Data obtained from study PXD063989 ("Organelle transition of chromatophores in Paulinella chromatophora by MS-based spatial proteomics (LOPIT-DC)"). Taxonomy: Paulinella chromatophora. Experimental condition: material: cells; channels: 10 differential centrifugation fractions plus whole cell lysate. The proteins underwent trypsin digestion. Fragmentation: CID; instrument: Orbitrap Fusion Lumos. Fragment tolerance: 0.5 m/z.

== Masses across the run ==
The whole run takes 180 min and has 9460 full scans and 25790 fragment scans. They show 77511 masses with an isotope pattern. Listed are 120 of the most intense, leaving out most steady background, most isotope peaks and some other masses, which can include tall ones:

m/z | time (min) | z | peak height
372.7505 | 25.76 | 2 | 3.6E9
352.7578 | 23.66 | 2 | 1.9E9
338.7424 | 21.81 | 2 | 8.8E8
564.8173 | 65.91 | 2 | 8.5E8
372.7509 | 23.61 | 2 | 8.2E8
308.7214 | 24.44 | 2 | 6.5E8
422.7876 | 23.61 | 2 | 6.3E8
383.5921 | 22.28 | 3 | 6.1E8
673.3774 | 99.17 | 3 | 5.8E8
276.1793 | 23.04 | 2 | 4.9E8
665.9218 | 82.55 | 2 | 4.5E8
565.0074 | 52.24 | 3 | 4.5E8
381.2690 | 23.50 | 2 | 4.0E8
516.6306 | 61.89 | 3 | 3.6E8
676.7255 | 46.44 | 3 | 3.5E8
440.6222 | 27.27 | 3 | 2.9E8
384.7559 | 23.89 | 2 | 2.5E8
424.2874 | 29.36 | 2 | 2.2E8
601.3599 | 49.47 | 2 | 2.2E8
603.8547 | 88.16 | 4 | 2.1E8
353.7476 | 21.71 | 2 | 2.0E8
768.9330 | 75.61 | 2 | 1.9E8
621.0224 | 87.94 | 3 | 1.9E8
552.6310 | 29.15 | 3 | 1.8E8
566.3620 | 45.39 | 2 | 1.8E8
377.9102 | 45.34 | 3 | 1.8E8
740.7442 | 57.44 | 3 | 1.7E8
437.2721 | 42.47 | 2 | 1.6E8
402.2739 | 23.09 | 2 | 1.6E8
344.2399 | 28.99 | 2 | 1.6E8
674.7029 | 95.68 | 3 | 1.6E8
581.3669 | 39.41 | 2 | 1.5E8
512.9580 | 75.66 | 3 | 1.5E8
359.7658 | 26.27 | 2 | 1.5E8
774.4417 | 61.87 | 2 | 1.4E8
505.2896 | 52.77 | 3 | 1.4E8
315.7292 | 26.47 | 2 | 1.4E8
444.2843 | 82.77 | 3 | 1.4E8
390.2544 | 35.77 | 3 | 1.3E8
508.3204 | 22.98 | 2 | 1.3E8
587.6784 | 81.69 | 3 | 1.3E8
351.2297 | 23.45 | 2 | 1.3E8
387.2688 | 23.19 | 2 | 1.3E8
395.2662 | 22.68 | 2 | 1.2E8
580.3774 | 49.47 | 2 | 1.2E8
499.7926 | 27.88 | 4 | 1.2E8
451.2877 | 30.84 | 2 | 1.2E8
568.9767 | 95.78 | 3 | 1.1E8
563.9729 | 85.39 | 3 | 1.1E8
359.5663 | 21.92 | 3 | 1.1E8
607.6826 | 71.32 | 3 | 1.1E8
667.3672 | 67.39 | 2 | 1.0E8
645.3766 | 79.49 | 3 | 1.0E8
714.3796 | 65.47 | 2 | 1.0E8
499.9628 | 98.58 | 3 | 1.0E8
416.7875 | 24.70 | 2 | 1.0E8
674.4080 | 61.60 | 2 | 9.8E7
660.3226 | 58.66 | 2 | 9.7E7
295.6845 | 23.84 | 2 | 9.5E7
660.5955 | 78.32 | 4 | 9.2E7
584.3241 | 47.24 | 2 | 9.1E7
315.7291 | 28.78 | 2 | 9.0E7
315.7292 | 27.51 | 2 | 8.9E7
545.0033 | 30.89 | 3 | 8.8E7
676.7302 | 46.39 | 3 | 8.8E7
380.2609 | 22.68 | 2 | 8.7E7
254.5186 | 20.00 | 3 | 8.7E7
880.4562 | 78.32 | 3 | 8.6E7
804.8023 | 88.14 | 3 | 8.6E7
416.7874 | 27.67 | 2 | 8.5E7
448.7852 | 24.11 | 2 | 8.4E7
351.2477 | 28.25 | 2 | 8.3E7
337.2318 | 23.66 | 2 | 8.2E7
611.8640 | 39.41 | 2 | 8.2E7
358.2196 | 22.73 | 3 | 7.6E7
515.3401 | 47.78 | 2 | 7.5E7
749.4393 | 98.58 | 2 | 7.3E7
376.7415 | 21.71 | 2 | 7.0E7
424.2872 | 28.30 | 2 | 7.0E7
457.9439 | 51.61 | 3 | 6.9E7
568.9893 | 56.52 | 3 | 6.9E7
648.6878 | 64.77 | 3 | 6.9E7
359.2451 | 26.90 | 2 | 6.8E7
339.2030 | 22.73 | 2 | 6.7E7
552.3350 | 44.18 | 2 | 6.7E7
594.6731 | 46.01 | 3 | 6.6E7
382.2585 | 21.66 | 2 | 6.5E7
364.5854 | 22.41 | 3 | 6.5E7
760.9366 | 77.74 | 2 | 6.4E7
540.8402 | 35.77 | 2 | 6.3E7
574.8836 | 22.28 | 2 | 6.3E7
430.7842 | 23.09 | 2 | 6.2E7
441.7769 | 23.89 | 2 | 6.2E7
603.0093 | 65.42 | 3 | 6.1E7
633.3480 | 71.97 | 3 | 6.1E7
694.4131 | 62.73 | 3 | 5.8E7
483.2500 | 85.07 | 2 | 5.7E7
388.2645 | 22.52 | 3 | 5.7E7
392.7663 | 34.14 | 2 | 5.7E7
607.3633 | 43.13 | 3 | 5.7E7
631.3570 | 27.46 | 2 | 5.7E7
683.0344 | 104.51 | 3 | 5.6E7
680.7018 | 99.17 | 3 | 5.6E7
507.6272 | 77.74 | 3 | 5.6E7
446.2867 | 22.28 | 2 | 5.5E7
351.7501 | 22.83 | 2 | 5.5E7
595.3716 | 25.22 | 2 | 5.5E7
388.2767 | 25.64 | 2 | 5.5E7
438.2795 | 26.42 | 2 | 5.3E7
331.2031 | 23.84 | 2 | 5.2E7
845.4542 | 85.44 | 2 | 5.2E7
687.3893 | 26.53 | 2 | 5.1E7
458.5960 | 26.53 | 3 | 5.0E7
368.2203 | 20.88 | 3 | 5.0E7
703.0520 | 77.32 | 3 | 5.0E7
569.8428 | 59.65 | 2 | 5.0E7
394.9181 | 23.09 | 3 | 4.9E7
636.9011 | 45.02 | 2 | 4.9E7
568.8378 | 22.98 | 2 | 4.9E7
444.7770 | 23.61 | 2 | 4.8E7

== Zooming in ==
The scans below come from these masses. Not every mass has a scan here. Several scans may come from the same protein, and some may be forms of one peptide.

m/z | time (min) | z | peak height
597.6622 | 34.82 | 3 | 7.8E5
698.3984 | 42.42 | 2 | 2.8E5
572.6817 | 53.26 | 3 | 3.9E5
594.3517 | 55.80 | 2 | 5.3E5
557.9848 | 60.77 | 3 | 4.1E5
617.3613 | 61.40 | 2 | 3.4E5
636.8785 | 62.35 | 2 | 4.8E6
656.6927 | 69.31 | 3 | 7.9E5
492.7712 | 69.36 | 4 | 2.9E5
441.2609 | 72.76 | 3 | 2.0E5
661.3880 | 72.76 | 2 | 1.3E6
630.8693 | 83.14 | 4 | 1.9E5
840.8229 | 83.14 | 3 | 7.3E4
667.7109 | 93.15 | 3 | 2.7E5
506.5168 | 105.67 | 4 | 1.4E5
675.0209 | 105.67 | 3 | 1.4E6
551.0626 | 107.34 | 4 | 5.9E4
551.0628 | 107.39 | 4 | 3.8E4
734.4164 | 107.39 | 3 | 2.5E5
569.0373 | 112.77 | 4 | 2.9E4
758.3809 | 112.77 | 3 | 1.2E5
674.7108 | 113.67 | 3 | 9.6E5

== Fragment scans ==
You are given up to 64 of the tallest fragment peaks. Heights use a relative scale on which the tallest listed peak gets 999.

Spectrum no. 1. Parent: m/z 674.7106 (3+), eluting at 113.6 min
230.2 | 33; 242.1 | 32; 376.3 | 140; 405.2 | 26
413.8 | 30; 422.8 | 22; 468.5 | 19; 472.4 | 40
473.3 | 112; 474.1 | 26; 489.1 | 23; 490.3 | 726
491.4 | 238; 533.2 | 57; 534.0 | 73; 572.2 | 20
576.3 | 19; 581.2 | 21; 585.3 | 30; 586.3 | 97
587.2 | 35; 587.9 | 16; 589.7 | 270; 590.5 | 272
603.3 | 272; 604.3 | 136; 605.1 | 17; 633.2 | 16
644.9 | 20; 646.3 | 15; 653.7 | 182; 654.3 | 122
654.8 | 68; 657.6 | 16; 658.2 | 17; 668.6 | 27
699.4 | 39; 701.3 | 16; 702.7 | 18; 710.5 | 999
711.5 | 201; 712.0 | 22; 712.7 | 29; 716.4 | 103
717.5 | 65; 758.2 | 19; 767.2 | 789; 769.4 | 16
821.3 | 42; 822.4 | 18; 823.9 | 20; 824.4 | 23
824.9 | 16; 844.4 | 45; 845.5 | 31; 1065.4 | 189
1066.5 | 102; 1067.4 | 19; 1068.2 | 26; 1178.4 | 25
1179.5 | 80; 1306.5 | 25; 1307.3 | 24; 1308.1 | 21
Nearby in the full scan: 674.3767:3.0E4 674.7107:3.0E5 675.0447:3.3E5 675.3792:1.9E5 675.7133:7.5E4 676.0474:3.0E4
Sequence: (+229.16)-IDSEFDELQLLNK(+229.16)
Reliability: 99%
Other candidates: none close
From: Protein translocase subunit SecA (secA, B1X4Q2, Paulinella chromatophora)
Peak labels:
  376.3 y1
  422.8 y5^2+
  473.3 y2-17
  490.3 y2
  491.4 y2 iso1
  533.2 b7^2+
  585.3 y3-18
  586.3 y3-17
  587.2 y3-17 iso1
  589.7 b8^2+
  603.3 y3
  604.3 y3 iso1
  653.7 b9^2+
  668.6 precursor-18^3+
  699.4 y4-17
  710.5 b10^2+
  716.4 y4
  767.2 b11^2+
  821.3 b5
  822.4 b5 iso1
  844.4 y5
  845.5 y5 iso1
  1065.4 b7
  1066.5 b7 iso1
  1178.4 b8
  1306.5 b9
  1307.3 b9 iso1

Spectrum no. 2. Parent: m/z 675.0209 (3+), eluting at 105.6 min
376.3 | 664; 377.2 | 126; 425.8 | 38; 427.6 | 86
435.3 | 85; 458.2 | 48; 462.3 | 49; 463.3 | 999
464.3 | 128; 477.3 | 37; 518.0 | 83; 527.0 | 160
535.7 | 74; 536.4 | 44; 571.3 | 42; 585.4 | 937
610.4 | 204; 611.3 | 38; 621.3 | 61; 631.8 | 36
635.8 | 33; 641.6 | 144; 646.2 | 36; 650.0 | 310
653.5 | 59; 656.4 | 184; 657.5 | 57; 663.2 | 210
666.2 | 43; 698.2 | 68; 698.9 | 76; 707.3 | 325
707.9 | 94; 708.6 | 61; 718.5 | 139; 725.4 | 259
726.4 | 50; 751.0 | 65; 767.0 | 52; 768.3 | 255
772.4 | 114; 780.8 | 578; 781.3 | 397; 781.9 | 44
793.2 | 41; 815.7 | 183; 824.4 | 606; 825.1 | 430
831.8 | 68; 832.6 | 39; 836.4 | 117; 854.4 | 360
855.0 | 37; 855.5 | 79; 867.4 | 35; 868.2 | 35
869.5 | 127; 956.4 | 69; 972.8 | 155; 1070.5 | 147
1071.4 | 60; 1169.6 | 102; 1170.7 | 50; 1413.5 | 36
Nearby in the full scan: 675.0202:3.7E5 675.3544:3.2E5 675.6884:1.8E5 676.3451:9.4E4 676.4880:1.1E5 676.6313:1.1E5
Sequence: (+229.16)-IDYFTSNVEDFSK(+229.16)
Reliability: 99%
Other candidates: none close
From: Adenylosuccinate synthetase, organellar chromatophore (PCC_0881, B1X5S1, Paulinella chromatophora)
Peak labels:
  376.3 y1
  377.2 y1 iso1
  427.6 y5^2+
  435.3 b5^2+
  458.2 b2
  463.3 y2
  464.3 y2 iso1
  477.3 y6^2+
  527.0 b7-18^2+
  535.7 b7^2+
  585.4 b8^2+
  610.4 y3
  611.3 y3 iso1
  621.3 b3
  650.0 b9^2+
  707.3 b10^2+
  725.4 y4
  726.4 y4 iso1
  768.3 b4
  772.4 b11-18^2+ or b11-17^2+
  780.8 b11^2+
  824.4 b12^2+
  836.4 y5-18
  854.4 y5
  869.5 b5
  956.4 b6
  1070.5 b7
  1071.4 b7 iso1
  1169.6 b8
  1170.7 b8 iso1

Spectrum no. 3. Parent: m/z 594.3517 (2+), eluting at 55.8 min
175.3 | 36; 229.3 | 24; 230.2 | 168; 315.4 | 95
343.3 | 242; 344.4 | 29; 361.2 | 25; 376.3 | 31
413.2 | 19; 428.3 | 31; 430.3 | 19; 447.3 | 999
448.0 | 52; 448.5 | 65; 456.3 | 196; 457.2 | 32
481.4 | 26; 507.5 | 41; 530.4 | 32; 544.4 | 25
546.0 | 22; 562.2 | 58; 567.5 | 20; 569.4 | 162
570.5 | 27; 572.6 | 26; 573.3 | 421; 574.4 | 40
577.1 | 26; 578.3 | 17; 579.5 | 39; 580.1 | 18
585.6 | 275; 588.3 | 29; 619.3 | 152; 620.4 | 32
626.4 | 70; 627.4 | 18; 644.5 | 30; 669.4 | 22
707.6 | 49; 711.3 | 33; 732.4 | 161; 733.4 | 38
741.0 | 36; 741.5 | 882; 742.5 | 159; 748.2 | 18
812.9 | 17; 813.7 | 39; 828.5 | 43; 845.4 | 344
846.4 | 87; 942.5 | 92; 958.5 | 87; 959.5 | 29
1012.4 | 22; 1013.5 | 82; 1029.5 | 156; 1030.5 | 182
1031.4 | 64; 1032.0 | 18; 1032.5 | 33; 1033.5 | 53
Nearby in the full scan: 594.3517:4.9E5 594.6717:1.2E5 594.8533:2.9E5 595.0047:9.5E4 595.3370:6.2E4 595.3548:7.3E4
Sequence: (+229.16)-LLLGDSNAR
Reliability: 99%
Other candidates: none close
From: Protein translocase subunit SecA (secA, B1X4Q2, Paulinella chromatophora)
Peak labels:
  315.4 a1
  343.3 b1
  428.3 a2
  447.3 y4
  456.3 b2
  457.2 b2 iso1
  562.2 y5
  569.4 b3
  570.5 b3 iso1
  585.6 precursor-18^2+
  619.3 y6
  620.4 y6 iso1
  626.4 b4
  627.4 b4 iso1
  732.4 y7
  733.4 y7 iso1
  741.5 b5
  742.5 b5 iso1
  828.5 b6
  845.4 y8
  846.4 y8 iso1
  942.5 b7
  1013.5 b8

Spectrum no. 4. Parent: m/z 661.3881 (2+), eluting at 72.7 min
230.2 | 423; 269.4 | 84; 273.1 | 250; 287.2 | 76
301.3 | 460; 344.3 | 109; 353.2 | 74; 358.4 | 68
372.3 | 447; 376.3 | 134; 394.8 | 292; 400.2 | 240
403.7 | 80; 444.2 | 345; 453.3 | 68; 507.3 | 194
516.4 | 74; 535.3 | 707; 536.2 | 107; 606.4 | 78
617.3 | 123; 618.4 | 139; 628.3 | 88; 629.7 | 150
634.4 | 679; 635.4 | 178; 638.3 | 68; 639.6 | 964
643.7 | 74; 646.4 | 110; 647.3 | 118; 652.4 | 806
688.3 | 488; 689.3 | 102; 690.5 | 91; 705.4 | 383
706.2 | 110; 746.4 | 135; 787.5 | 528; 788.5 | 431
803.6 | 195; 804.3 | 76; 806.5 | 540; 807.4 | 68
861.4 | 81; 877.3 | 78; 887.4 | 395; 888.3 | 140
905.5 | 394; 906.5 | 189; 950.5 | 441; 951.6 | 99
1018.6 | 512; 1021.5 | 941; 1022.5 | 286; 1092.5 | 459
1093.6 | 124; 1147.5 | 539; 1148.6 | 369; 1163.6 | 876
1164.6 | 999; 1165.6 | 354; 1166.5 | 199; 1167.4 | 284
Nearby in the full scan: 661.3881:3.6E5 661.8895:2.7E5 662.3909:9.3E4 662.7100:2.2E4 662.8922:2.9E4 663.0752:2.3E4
Sequence: (+229.16)-AAYVATVLER
Reliability: 99%
Other candidates: none close
From: Protein translocase subunit SecA (secA, B1X4Q2, Paulinella chromatophora)
Peak labels:
  273.1 a1
  287.2 y2-17
  301.3 b1
  344.3 a2
  372.3 b2
  400.2 y3-17
  507.3 a3
  516.4 y4
  535.3 b3
  536.2 b3 iso1
  606.4 a4
  617.3 y5
  634.4 b4
  635.4 b4 iso1
  652.4 precursor-18^2+
  688.3 y6
  689.3 y6 iso1
  705.4 b5
  706.2 b5 iso1
  787.5 y7
  806.5 b6
  807.4 b6 iso1
  905.5 b7
  906.5 b7 iso1
  950.5 y8
  951.6 y8 iso1
  1018.6 b8
  1021.5 y9
  1022.5 y9 iso1

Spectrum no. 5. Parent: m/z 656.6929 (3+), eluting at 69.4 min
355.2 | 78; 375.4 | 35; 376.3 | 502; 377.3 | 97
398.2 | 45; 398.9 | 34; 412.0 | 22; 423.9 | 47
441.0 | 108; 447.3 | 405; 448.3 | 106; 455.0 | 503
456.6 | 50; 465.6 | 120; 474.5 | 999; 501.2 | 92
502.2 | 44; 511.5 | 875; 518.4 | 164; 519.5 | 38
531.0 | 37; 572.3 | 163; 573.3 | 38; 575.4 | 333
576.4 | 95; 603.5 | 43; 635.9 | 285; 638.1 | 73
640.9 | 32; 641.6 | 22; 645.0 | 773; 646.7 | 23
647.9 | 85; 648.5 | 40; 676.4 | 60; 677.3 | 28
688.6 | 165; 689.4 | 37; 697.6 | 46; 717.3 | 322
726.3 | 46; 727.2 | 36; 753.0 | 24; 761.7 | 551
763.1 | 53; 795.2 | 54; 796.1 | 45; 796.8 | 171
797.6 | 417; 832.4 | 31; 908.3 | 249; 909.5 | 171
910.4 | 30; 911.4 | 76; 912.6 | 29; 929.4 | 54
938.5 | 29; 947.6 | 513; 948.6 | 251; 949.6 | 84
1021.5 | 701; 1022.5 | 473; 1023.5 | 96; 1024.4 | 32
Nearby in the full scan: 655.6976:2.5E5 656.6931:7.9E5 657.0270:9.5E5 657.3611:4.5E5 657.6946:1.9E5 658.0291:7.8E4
Sequence: (+229.16)-GAC(+57.02)YNIIPSSTGAAK(+229.16)
Reliability: 99%
Other candidates: none close
From: Triosephosphate isomerase/glyceraldehyde-3-phosphate dehydrogenase (L7QH53, Paulinella chromatophora)
Peak labels:
  376.3 y1
  377.3 y1 iso1
  447.3 y2
  448.3 y2 iso1
  474.5 y8^2+
  501.2 y3-17 or b3-17
  511.5 b7^2+
  518.4 y3
  519.5 y3 iso1
  531.0 y9^2+
  575.4 y4
  576.4 y4 iso1
  603.5 b9^2+
  676.4 y5
  677.3 y5 iso1
  688.6 b11-18^2+
  697.6 b11^2+
  761.7 b13^2+
  796.8 b14^2+ or y13-18^2+
  947.6 y8
  948.6 y8 iso1
  1021.5 b7
  1022.5 b7 iso1

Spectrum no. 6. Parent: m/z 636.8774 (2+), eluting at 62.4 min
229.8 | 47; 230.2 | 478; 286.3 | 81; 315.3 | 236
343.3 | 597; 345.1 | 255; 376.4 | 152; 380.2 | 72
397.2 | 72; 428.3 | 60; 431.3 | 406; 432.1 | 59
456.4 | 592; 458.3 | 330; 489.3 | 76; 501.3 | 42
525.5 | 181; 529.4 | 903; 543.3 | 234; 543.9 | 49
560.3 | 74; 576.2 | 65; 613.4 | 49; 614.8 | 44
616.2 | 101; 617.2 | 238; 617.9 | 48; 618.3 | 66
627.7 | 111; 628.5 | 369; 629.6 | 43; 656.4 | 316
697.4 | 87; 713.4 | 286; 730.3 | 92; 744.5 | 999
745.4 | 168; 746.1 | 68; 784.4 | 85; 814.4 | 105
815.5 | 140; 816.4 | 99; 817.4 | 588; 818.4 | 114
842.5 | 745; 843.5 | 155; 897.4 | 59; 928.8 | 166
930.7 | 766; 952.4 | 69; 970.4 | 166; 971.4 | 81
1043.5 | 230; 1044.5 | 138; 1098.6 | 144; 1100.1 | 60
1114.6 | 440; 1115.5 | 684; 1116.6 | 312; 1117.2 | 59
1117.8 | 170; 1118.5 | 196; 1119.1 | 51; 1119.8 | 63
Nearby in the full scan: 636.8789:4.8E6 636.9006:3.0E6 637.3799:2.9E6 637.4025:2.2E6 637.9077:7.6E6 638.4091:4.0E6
Sequence: (+229.16)-LLSLGEQQR
Reliability: 99%
Other candidates: none close
From: ATPase (PCC_0669, B1X569, Paulinella chromatophora)
Peak labels:
  315.3 a1
  343.3 b1
  428.3 a2
  431.3 y3
  432.1 y3 iso1
  456.4 b2
  543.3 b3
  560.3 y4
  617.2 y5
  627.7 precursor-18^2+
  656.4 b4
  713.4 b5
  730.3 y6
  817.4 y7
  818.4 y7 iso1
  842.5 b6
  843.5 b6 iso1
  952.4 b7-18
  970.4 b7
  971.4 b7 iso1
  1098.6 b8

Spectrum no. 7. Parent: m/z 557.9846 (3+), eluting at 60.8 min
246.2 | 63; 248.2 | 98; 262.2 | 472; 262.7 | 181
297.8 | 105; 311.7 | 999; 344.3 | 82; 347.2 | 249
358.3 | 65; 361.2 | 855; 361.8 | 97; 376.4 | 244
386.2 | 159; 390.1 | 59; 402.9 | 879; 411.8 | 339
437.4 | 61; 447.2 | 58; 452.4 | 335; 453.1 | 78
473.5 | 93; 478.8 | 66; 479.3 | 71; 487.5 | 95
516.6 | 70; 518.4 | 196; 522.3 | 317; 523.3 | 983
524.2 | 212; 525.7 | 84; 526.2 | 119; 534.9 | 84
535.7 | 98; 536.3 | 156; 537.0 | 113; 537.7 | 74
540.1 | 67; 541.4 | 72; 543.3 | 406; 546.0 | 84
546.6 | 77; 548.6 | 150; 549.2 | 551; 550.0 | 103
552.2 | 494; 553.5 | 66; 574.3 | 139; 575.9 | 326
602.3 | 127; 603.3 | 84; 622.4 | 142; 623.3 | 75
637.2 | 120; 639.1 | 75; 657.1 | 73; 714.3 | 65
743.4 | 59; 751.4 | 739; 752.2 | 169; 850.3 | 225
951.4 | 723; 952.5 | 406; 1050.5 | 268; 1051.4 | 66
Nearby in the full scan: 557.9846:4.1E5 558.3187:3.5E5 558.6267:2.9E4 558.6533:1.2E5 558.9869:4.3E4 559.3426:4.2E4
Sequence: (+229.16)-GVHVVTVNDYLAR
Reliability: 99%
Other candidates: none close
From: Protein translocase subunit SecA (secA, B1X4Q2, Paulinella chromatophora)
Peak labels:
  246.2 y2
  262.2 b3^2+ or y4^2+
  311.7 b4^2+
  358.3 a2
  361.2 b5^2+
  376.4 y6^2+
  386.2 b2
  402.9 b6-18^2+
  411.8 b6^2+
  452.4 b7-18^2+
  518.4 b8^2+
  522.3 y4
  523.3 b3
  524.2 b3 iso1
  526.2 y9^2+
  552.2 precursor-18^3+
  622.4 b4
  623.3 b4 iso1
  637.2 y5
  751.4 y6
  752.2 y6 iso1
  850.3 y7
  951.4 y8
  952.5 y8 iso1
  1050.5 y9
  1051.4 y9 iso1

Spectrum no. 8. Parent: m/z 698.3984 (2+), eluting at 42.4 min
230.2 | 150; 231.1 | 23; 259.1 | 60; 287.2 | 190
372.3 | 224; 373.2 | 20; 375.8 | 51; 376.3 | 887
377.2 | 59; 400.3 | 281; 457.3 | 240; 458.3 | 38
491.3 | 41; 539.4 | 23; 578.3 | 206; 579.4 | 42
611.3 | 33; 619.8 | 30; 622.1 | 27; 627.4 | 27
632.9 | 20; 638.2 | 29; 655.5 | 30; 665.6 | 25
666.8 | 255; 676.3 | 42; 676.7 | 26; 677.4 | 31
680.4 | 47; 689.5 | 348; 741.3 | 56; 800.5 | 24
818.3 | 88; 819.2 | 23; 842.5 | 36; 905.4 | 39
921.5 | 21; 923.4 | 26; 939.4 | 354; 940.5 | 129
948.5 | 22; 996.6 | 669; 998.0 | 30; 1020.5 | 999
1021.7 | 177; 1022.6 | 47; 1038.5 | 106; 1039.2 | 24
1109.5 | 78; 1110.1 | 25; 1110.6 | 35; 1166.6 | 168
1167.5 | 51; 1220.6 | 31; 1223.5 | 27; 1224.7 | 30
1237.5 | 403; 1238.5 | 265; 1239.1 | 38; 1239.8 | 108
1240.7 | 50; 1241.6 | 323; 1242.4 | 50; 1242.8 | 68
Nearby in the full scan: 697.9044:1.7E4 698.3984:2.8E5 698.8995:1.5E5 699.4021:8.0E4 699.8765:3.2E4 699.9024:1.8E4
Sequence: (+229.16)-GIGPTYSDK(+229.16)
Reliability: 99%
Other candidates: none close
From: Adenylosuccinate synthetase, organellar chromatophore (PCC_0881, B1X5S1, Paulinella chromatophora)
Peak labels:
  259.1 a1
  287.2 b1
  372.3 a2
  376.3 y1
  377.2 y1 iso1
  400.3 b2
  457.3 b3
  458.3 b3 iso1
  491.3 y2
  578.3 y3
  579.4 y3 iso1
  627.4 a5
  655.5 b5
  689.5 precursor-18^2+
  741.3 y4
  800.5 b6-18
  818.3 b6
  819.2 b6 iso1
  842.5 y5
  905.4 b7
  921.5 y6-18
  939.4 y6
  940.5 y6 iso1
  996.6 y7
  1020.5 b8
  1021.7 b8 iso1
  1109.5 y8

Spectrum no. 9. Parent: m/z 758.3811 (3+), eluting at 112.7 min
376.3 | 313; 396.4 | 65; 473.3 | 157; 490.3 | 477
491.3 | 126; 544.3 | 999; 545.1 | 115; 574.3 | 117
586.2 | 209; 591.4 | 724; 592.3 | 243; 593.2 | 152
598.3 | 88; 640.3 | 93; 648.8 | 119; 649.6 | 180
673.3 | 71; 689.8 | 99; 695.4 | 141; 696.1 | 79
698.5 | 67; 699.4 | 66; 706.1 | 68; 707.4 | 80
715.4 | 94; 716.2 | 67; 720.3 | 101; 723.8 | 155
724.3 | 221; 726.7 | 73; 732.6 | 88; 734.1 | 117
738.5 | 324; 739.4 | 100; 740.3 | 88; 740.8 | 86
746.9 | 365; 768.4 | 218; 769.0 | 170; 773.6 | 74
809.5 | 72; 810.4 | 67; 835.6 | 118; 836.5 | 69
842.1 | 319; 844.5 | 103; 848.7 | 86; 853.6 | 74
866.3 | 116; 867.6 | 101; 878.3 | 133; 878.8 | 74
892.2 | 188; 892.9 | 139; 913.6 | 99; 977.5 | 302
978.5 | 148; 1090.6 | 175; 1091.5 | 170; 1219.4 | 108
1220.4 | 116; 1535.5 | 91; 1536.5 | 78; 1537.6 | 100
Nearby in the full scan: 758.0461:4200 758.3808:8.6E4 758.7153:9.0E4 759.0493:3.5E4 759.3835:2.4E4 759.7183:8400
Sequence: WGDAGVEYVIESTGAFTNK(+229.16)
Reliability: 99%
Other candidates: none close
From: Triosephosphate isomerase/glyceraldehyde-3-phosphate dehydrogenase (L7QH53, Paulinella chromatophora)
Peak labels:
  376.3 y1
  473.3 y2-17
  490.3 y2
  491.3 y2 iso1
  574.3 y3-17
  586.2 b6
  591.4 y3
  648.8 y10^2+
  695.4 b13-18^2+
  698.5 y11^2+
  715.4 b7
  723.8 b14-18^2+
  738.5 y4
  739.4 y4 iso1
  768.4 b15^2+
  809.5 y5
  835.6 y13-18^2+
  842.1 b16^2+
  844.5 y13^2+
  878.3 b8
  913.6 y15-18^2+
  977.5 b9
  978.5 b9 iso1
  1090.6 b10

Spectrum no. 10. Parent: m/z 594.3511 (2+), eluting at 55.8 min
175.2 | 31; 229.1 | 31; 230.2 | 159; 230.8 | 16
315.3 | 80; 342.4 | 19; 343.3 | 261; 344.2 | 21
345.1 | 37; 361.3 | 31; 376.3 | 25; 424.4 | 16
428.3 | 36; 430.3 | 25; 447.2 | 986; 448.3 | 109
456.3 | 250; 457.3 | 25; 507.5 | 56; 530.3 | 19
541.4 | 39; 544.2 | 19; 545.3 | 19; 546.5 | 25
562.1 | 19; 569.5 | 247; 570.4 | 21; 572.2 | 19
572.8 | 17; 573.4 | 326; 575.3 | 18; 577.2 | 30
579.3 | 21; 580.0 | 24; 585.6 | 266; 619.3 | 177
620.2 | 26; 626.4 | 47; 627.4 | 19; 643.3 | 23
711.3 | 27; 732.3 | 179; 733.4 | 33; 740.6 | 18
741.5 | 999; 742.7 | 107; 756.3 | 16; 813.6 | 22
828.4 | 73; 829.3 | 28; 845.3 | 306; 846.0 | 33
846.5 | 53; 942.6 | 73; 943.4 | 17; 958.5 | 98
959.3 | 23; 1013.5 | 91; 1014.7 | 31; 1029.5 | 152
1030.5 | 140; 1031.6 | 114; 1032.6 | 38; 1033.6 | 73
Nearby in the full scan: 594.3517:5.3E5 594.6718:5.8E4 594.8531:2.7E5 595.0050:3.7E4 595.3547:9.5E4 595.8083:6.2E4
The same precursor as scan 3 and at about the same time. Recurring here: scan 3's b4, b5, b7, b8, y4, y6, y7 and y8.
Sequence: (+229.16)-LLLGDSNAR
Reliability: 99%
Other candidates: none close
From: Protein translocase subunit SecA (secA, B1X4Q2, Paulinella chromatophora)
Peak labels:
  175.2 y1
  229.1 y2-17
  315.3 a1
  343.3 b1
  428.3 a2
  447.2 y4
  448.3 y4 iso1
  456.3 b2
  457.3 b2 iso1
  541.4 a3
  544.2 y5-18
  569.5 b3
  570.4 b3 iso1
  585.6 precursor-18^2+
  619.3 y6
  620.2 y6 iso1
  626.4 b4
  627.4 b4 iso1
  732.3 y7
  733.4 y7 iso1
  741.5 b5
  742.7 b5 iso1
  845.3 y8
  942.6 b7
  943.4 b7 iso1
  1013.5 b8
  1014.7 b8 iso1

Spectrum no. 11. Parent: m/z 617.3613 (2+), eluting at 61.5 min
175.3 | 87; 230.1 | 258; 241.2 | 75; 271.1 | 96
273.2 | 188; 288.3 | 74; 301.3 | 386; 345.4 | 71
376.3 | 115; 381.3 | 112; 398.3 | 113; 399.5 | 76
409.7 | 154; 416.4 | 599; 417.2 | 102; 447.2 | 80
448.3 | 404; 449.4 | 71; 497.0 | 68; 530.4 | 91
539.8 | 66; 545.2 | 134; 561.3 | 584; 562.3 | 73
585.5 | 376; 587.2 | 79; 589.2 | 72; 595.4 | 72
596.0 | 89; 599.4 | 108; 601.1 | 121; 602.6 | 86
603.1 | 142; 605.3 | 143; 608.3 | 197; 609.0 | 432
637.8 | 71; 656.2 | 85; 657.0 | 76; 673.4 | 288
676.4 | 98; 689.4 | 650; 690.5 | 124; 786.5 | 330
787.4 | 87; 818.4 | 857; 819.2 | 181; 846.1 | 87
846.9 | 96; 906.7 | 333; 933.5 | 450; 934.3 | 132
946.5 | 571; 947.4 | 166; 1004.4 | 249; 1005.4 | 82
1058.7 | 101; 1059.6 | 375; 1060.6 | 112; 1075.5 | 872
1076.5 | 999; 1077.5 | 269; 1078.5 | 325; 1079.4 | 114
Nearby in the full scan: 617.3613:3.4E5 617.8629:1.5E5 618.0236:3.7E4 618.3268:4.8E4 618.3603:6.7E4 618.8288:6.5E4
Sequence: (+229.16)-AFLQEQLR
Reliability: 99%
Other candidates: none close
From: Protein translocase subunit SecA (secA, B1X4Q2, Paulinella chromatophora)
Peak labels:
  175.3 y1
  273.2 a1 or y4^2+
  288.3 y2
  301.3 b1
  398.3 y3-18
  416.4 y3
  417.2 y3 iso1
  448.3 b2
  449.4 b2 iso1
  545.2 y4
  561.3 b3
  562.3 b3 iso1
  608.3 precursor-18^2+
  673.4 y5
  689.4 b4
  690.5 b4 iso1
  786.5 y6
  787.4 y6 iso1
  818.4 b5
  933.5 y7
  934.3 y7 iso1
  946.5 b6
  947.4 b6 iso1
  1059.6 b7
  1060.6 b7 iso1

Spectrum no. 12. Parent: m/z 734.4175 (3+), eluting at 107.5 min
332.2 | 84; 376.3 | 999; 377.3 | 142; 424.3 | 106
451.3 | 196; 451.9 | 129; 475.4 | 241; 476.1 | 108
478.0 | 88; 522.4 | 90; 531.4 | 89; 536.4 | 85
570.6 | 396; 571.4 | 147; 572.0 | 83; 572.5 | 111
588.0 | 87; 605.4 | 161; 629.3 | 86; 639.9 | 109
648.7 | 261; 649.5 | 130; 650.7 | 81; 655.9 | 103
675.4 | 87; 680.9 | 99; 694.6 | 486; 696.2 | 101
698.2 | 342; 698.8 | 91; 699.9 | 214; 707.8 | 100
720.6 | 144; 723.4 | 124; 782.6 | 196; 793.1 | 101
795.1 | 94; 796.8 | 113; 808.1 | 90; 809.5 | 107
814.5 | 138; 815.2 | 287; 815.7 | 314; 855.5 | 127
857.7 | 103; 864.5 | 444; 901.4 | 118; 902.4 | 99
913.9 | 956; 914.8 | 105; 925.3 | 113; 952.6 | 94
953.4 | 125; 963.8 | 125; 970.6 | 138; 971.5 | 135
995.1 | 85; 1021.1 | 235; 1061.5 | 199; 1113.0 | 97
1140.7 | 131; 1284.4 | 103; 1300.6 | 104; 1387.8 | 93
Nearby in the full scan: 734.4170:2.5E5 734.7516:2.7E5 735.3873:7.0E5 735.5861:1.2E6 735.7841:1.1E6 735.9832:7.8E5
Sequence: (+229.16)-VGGADLIDVAC(+57.02)SPELVK(+229.16)
Reliability: 90%
Other candidates: none close
From: Uncharacterized protein ycf23 (ycf23, B1X4L3, Paulinella chromatophora)
Peak labels:
  376.3 y1
  377.3 y1 iso1
  451.3 y6^2+
  475.4 y2
  531.4 y7^2+
  570.6 b10^2+
  629.3 b5
  694.6 b12^2+
  814.5 y5
  913.9 b16^2+
  970.6 b8
  1061.5 y7
  1140.7 b10
  1387.8 b12

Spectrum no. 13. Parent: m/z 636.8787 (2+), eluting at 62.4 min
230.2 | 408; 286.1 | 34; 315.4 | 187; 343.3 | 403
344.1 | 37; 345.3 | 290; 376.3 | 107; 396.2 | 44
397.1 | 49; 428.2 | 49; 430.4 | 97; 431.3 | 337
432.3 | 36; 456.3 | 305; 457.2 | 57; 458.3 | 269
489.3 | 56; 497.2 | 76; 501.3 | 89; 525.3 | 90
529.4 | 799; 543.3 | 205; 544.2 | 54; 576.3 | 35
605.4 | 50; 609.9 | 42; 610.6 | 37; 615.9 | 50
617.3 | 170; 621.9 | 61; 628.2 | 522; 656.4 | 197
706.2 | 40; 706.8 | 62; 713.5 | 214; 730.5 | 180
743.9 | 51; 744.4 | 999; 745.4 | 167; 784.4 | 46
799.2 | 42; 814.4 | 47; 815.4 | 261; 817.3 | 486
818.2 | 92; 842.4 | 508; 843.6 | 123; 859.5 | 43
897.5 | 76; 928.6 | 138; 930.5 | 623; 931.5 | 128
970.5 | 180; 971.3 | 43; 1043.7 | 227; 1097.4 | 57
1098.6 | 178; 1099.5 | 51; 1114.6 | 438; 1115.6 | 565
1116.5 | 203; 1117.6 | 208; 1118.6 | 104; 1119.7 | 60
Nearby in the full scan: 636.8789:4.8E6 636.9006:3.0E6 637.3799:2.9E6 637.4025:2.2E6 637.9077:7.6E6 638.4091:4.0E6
Same precursor as scan 6 and at about the same time. Shared peaks include that scan's b5, b6, b7, b8, y3, y5, y6 and y7.
Sequence: (+229.16)-LLSLGEQQR
Reliability: 99%
Other candidates: none close
From: ATPase (PCC_0669, B1X569, Paulinella chromatophora)
Peak labels:
  286.1 y2-17
  315.4 a1
  343.3 b1
  431.3 y3
  432.3 y3 iso1
  456.3 b2
  457.2 b2 iso1
  525.3 b3-18
  543.3 b3
  544.2 b3 iso1
  617.3 y5
  628.2 precursor-18^2+
  656.4 b4
  713.5 b5
  730.5 y6
  817.3 y7
  818.2 y7 iso1
  842.4 b6
  843.6 b6 iso1
  930.5 y8
  931.5 y8 iso1
  970.5 b7
  971.3 b7 iso1
  1098.6 b8
  1099.5 b8 iso1

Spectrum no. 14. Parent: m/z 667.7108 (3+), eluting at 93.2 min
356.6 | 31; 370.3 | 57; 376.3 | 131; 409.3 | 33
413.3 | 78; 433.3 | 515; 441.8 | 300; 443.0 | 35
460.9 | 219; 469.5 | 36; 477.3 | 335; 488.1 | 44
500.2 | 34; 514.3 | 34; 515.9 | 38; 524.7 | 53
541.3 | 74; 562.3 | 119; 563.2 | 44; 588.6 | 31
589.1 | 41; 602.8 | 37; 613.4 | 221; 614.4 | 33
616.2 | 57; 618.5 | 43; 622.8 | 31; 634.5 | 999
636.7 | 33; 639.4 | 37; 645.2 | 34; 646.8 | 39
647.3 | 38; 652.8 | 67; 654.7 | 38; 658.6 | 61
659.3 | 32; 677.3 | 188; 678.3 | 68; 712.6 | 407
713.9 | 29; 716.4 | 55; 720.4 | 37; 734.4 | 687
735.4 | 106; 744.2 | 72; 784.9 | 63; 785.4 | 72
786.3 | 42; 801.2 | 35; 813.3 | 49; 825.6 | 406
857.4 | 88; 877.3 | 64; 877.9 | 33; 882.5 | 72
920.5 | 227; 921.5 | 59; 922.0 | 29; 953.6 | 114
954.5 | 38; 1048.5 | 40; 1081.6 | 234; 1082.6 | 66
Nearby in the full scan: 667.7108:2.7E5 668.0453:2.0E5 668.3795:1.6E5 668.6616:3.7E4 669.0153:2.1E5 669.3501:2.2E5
Sequence: (+229.16)-ANVVVIGAQWGDEGK(+229.16)
Reliability: 99%
Other candidates: none close
From: Adenylosuccinate synthetase, organellar chromatophore (PCC_0881, B1X5S1, Paulinella chromatophora)
Peak labels:
  376.3 y1
  433.3 y2
  441.8 b7^2+
  460.9 y6^2+
  477.3 b8^2+
  514.3 b3
  524.7 y7^2+
  541.3 b9^2+
  562.3 y3
  563.2 y3 iso1
  613.4 b4
  614.4 b4 iso1
  634.5 b10^2+
  677.3 y4
  678.3 y4 iso1
  712.6 b5
  716.4 y5-18
  720.4 b12^2+
  734.4 y5
  735.4 y5 iso1
  825.6 b6
  882.5 b7
  920.5 y6
  921.5 y6 iso1
  953.6 b8
  954.5 b8 iso1
  1048.5 y7
  1081.6 b9
  1082.6 b9 iso1

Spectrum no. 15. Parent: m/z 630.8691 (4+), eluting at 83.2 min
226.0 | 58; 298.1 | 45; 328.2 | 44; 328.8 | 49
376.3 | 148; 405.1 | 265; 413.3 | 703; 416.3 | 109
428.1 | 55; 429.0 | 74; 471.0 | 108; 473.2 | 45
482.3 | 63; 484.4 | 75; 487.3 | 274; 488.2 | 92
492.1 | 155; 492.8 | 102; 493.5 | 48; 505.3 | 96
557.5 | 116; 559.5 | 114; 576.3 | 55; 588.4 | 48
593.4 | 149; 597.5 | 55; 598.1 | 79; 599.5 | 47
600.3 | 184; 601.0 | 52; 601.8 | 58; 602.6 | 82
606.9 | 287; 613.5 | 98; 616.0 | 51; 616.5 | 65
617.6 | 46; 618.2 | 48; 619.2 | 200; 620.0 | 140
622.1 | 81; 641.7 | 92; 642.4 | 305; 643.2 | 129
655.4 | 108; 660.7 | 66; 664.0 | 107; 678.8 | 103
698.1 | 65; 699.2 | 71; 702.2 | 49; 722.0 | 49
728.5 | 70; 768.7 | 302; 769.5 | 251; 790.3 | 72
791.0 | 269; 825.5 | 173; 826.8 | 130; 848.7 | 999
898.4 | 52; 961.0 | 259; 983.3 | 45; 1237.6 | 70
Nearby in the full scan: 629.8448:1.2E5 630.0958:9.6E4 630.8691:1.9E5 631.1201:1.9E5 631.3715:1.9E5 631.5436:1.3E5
Sequence: (+229.16)-IIQAAEK(+229.16)APAEDPQIAQLR
Reliability: 99%
Other candidates: none close
From: Protein translocase subunit SecA (secA, B1X4Q2, Paulinella chromatophora)
Peak labels:
  413.3 y7^2+
  416.3 y3
  471.0 y8^2+
  487.3 y4
  488.2 y4 iso1
  600.3 y5
  606.9 b7^2+
  619.2 y11^2+
  642.4 b8^2+
  655.4 b4
  728.5 y6
  791.0 b11^2+
  825.5 y7
  848.7 b12^2+
  961.0 b14^2+
  1237.6 y11

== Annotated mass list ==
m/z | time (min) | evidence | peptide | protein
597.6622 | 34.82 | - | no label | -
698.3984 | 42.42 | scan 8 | (+229.16)-GIGPTYSDK(+229.16) | PCC_0881
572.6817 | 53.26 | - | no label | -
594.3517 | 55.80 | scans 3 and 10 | (+229.16)-LLLGDSNAR | secA
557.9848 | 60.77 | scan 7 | (+229.16)-GVHVVTVNDYLAR | secA
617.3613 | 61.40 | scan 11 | (+229.16)-AFLQEQLR | secA
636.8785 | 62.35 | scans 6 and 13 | (+229.16)-LLSLGEQQR | ATPase (B1X569)
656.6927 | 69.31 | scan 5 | (+229.16)-GAC(+57.02)YNIIPSSTGAAK(+229.16) | Triosephosphate isomerase/glyceraldehyde-3-phosphate dehydrogenase (L7QH53)
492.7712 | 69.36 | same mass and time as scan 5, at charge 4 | (+229.16)-GAC(+57.02)YNIIPSSTGAAK(+229.16) | Triosephosphate isomerase/glyceraldehyde-3-phosphate dehydrogenase (L7QH53)
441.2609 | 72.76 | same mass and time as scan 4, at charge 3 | (+229.16)-AAYVATVLER | secA
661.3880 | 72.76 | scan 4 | (+229.16)-AAYVATVLER | secA
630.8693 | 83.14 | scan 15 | (+229.16)-IIQAAEK(+229.16)APAEDPQIAQLR | secA
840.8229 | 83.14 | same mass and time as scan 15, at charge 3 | (+229.16)-IIQAAEK(+229.16)APAEDPQIAQLR | secA
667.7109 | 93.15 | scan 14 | (+229.16)-ANVVVIGAQWGDEGK(+229.16) | PCC_0881
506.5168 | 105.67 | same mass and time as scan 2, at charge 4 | (+229.16)-IDYFTSNVEDFSK(+229.16) | PCC_0881
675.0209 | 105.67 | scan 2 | (+229.16)-IDYFTSNVEDFSK(+229.16) | PCC_0881
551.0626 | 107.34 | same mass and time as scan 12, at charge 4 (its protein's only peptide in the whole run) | (+229.16)-VGGADLIDVAC(+57.02)SPELVK(+229.16) | ycf23 (rests on one peptide)
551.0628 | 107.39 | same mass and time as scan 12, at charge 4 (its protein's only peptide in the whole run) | (+229.16)-VGGADLIDVAC(+57.02)SPELVK(+229.16) | ycf23 (rests on one peptide)
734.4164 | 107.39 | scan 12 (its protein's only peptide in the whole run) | (+229.16)-VGGADLIDVAC(+57.02)SPELVK(+229.16) | ycf23 (rests on one peptide)
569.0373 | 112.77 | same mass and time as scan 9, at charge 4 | WGDAGVEYVIESTGAFTNK(+229.16) | Triosephosphate isomerase/glyceraldehyde-3-phosphate dehydrogenase (L7QH53)
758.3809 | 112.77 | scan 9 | WGDAGVEYVIESTGAFTNK(+229.16) | Triosephosphate isomerase/glyceraldehyde-3-phosphate dehydrogenase (L7QH53)
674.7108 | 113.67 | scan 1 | (+229.16)-IDSEFDELQLLNK(+229.16) | secA

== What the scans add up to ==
- Scans 1, 3, 4, 7, 10, 11 and 15: 6 peptides of Protein translocase subunit SecA (secA, B1X4Q2, Paulinella chromatophora). These scans cover residues 4-12, 56-68, 131-143, 245-254, 612-630 and 838-845 of its 943 residues.
- Scans 2, 8 and 14: 3 peptides of Adenylosuccinate synthetase, organellar chromatophore (PCC_0881, B1X5S1, Paulinella chromatophora). These scans cover residues 2-16, 131-139 and 353-365 of its 437 residues.
- Scans 5 and 9: 2 peptides of Triosephosphate isomerase/glyceraldehyde-3-phosphate dehydrogenase (L7QH53, Paulinella chromatophora). These scans cover residues 41-59 and 155-169 of its 262 residues.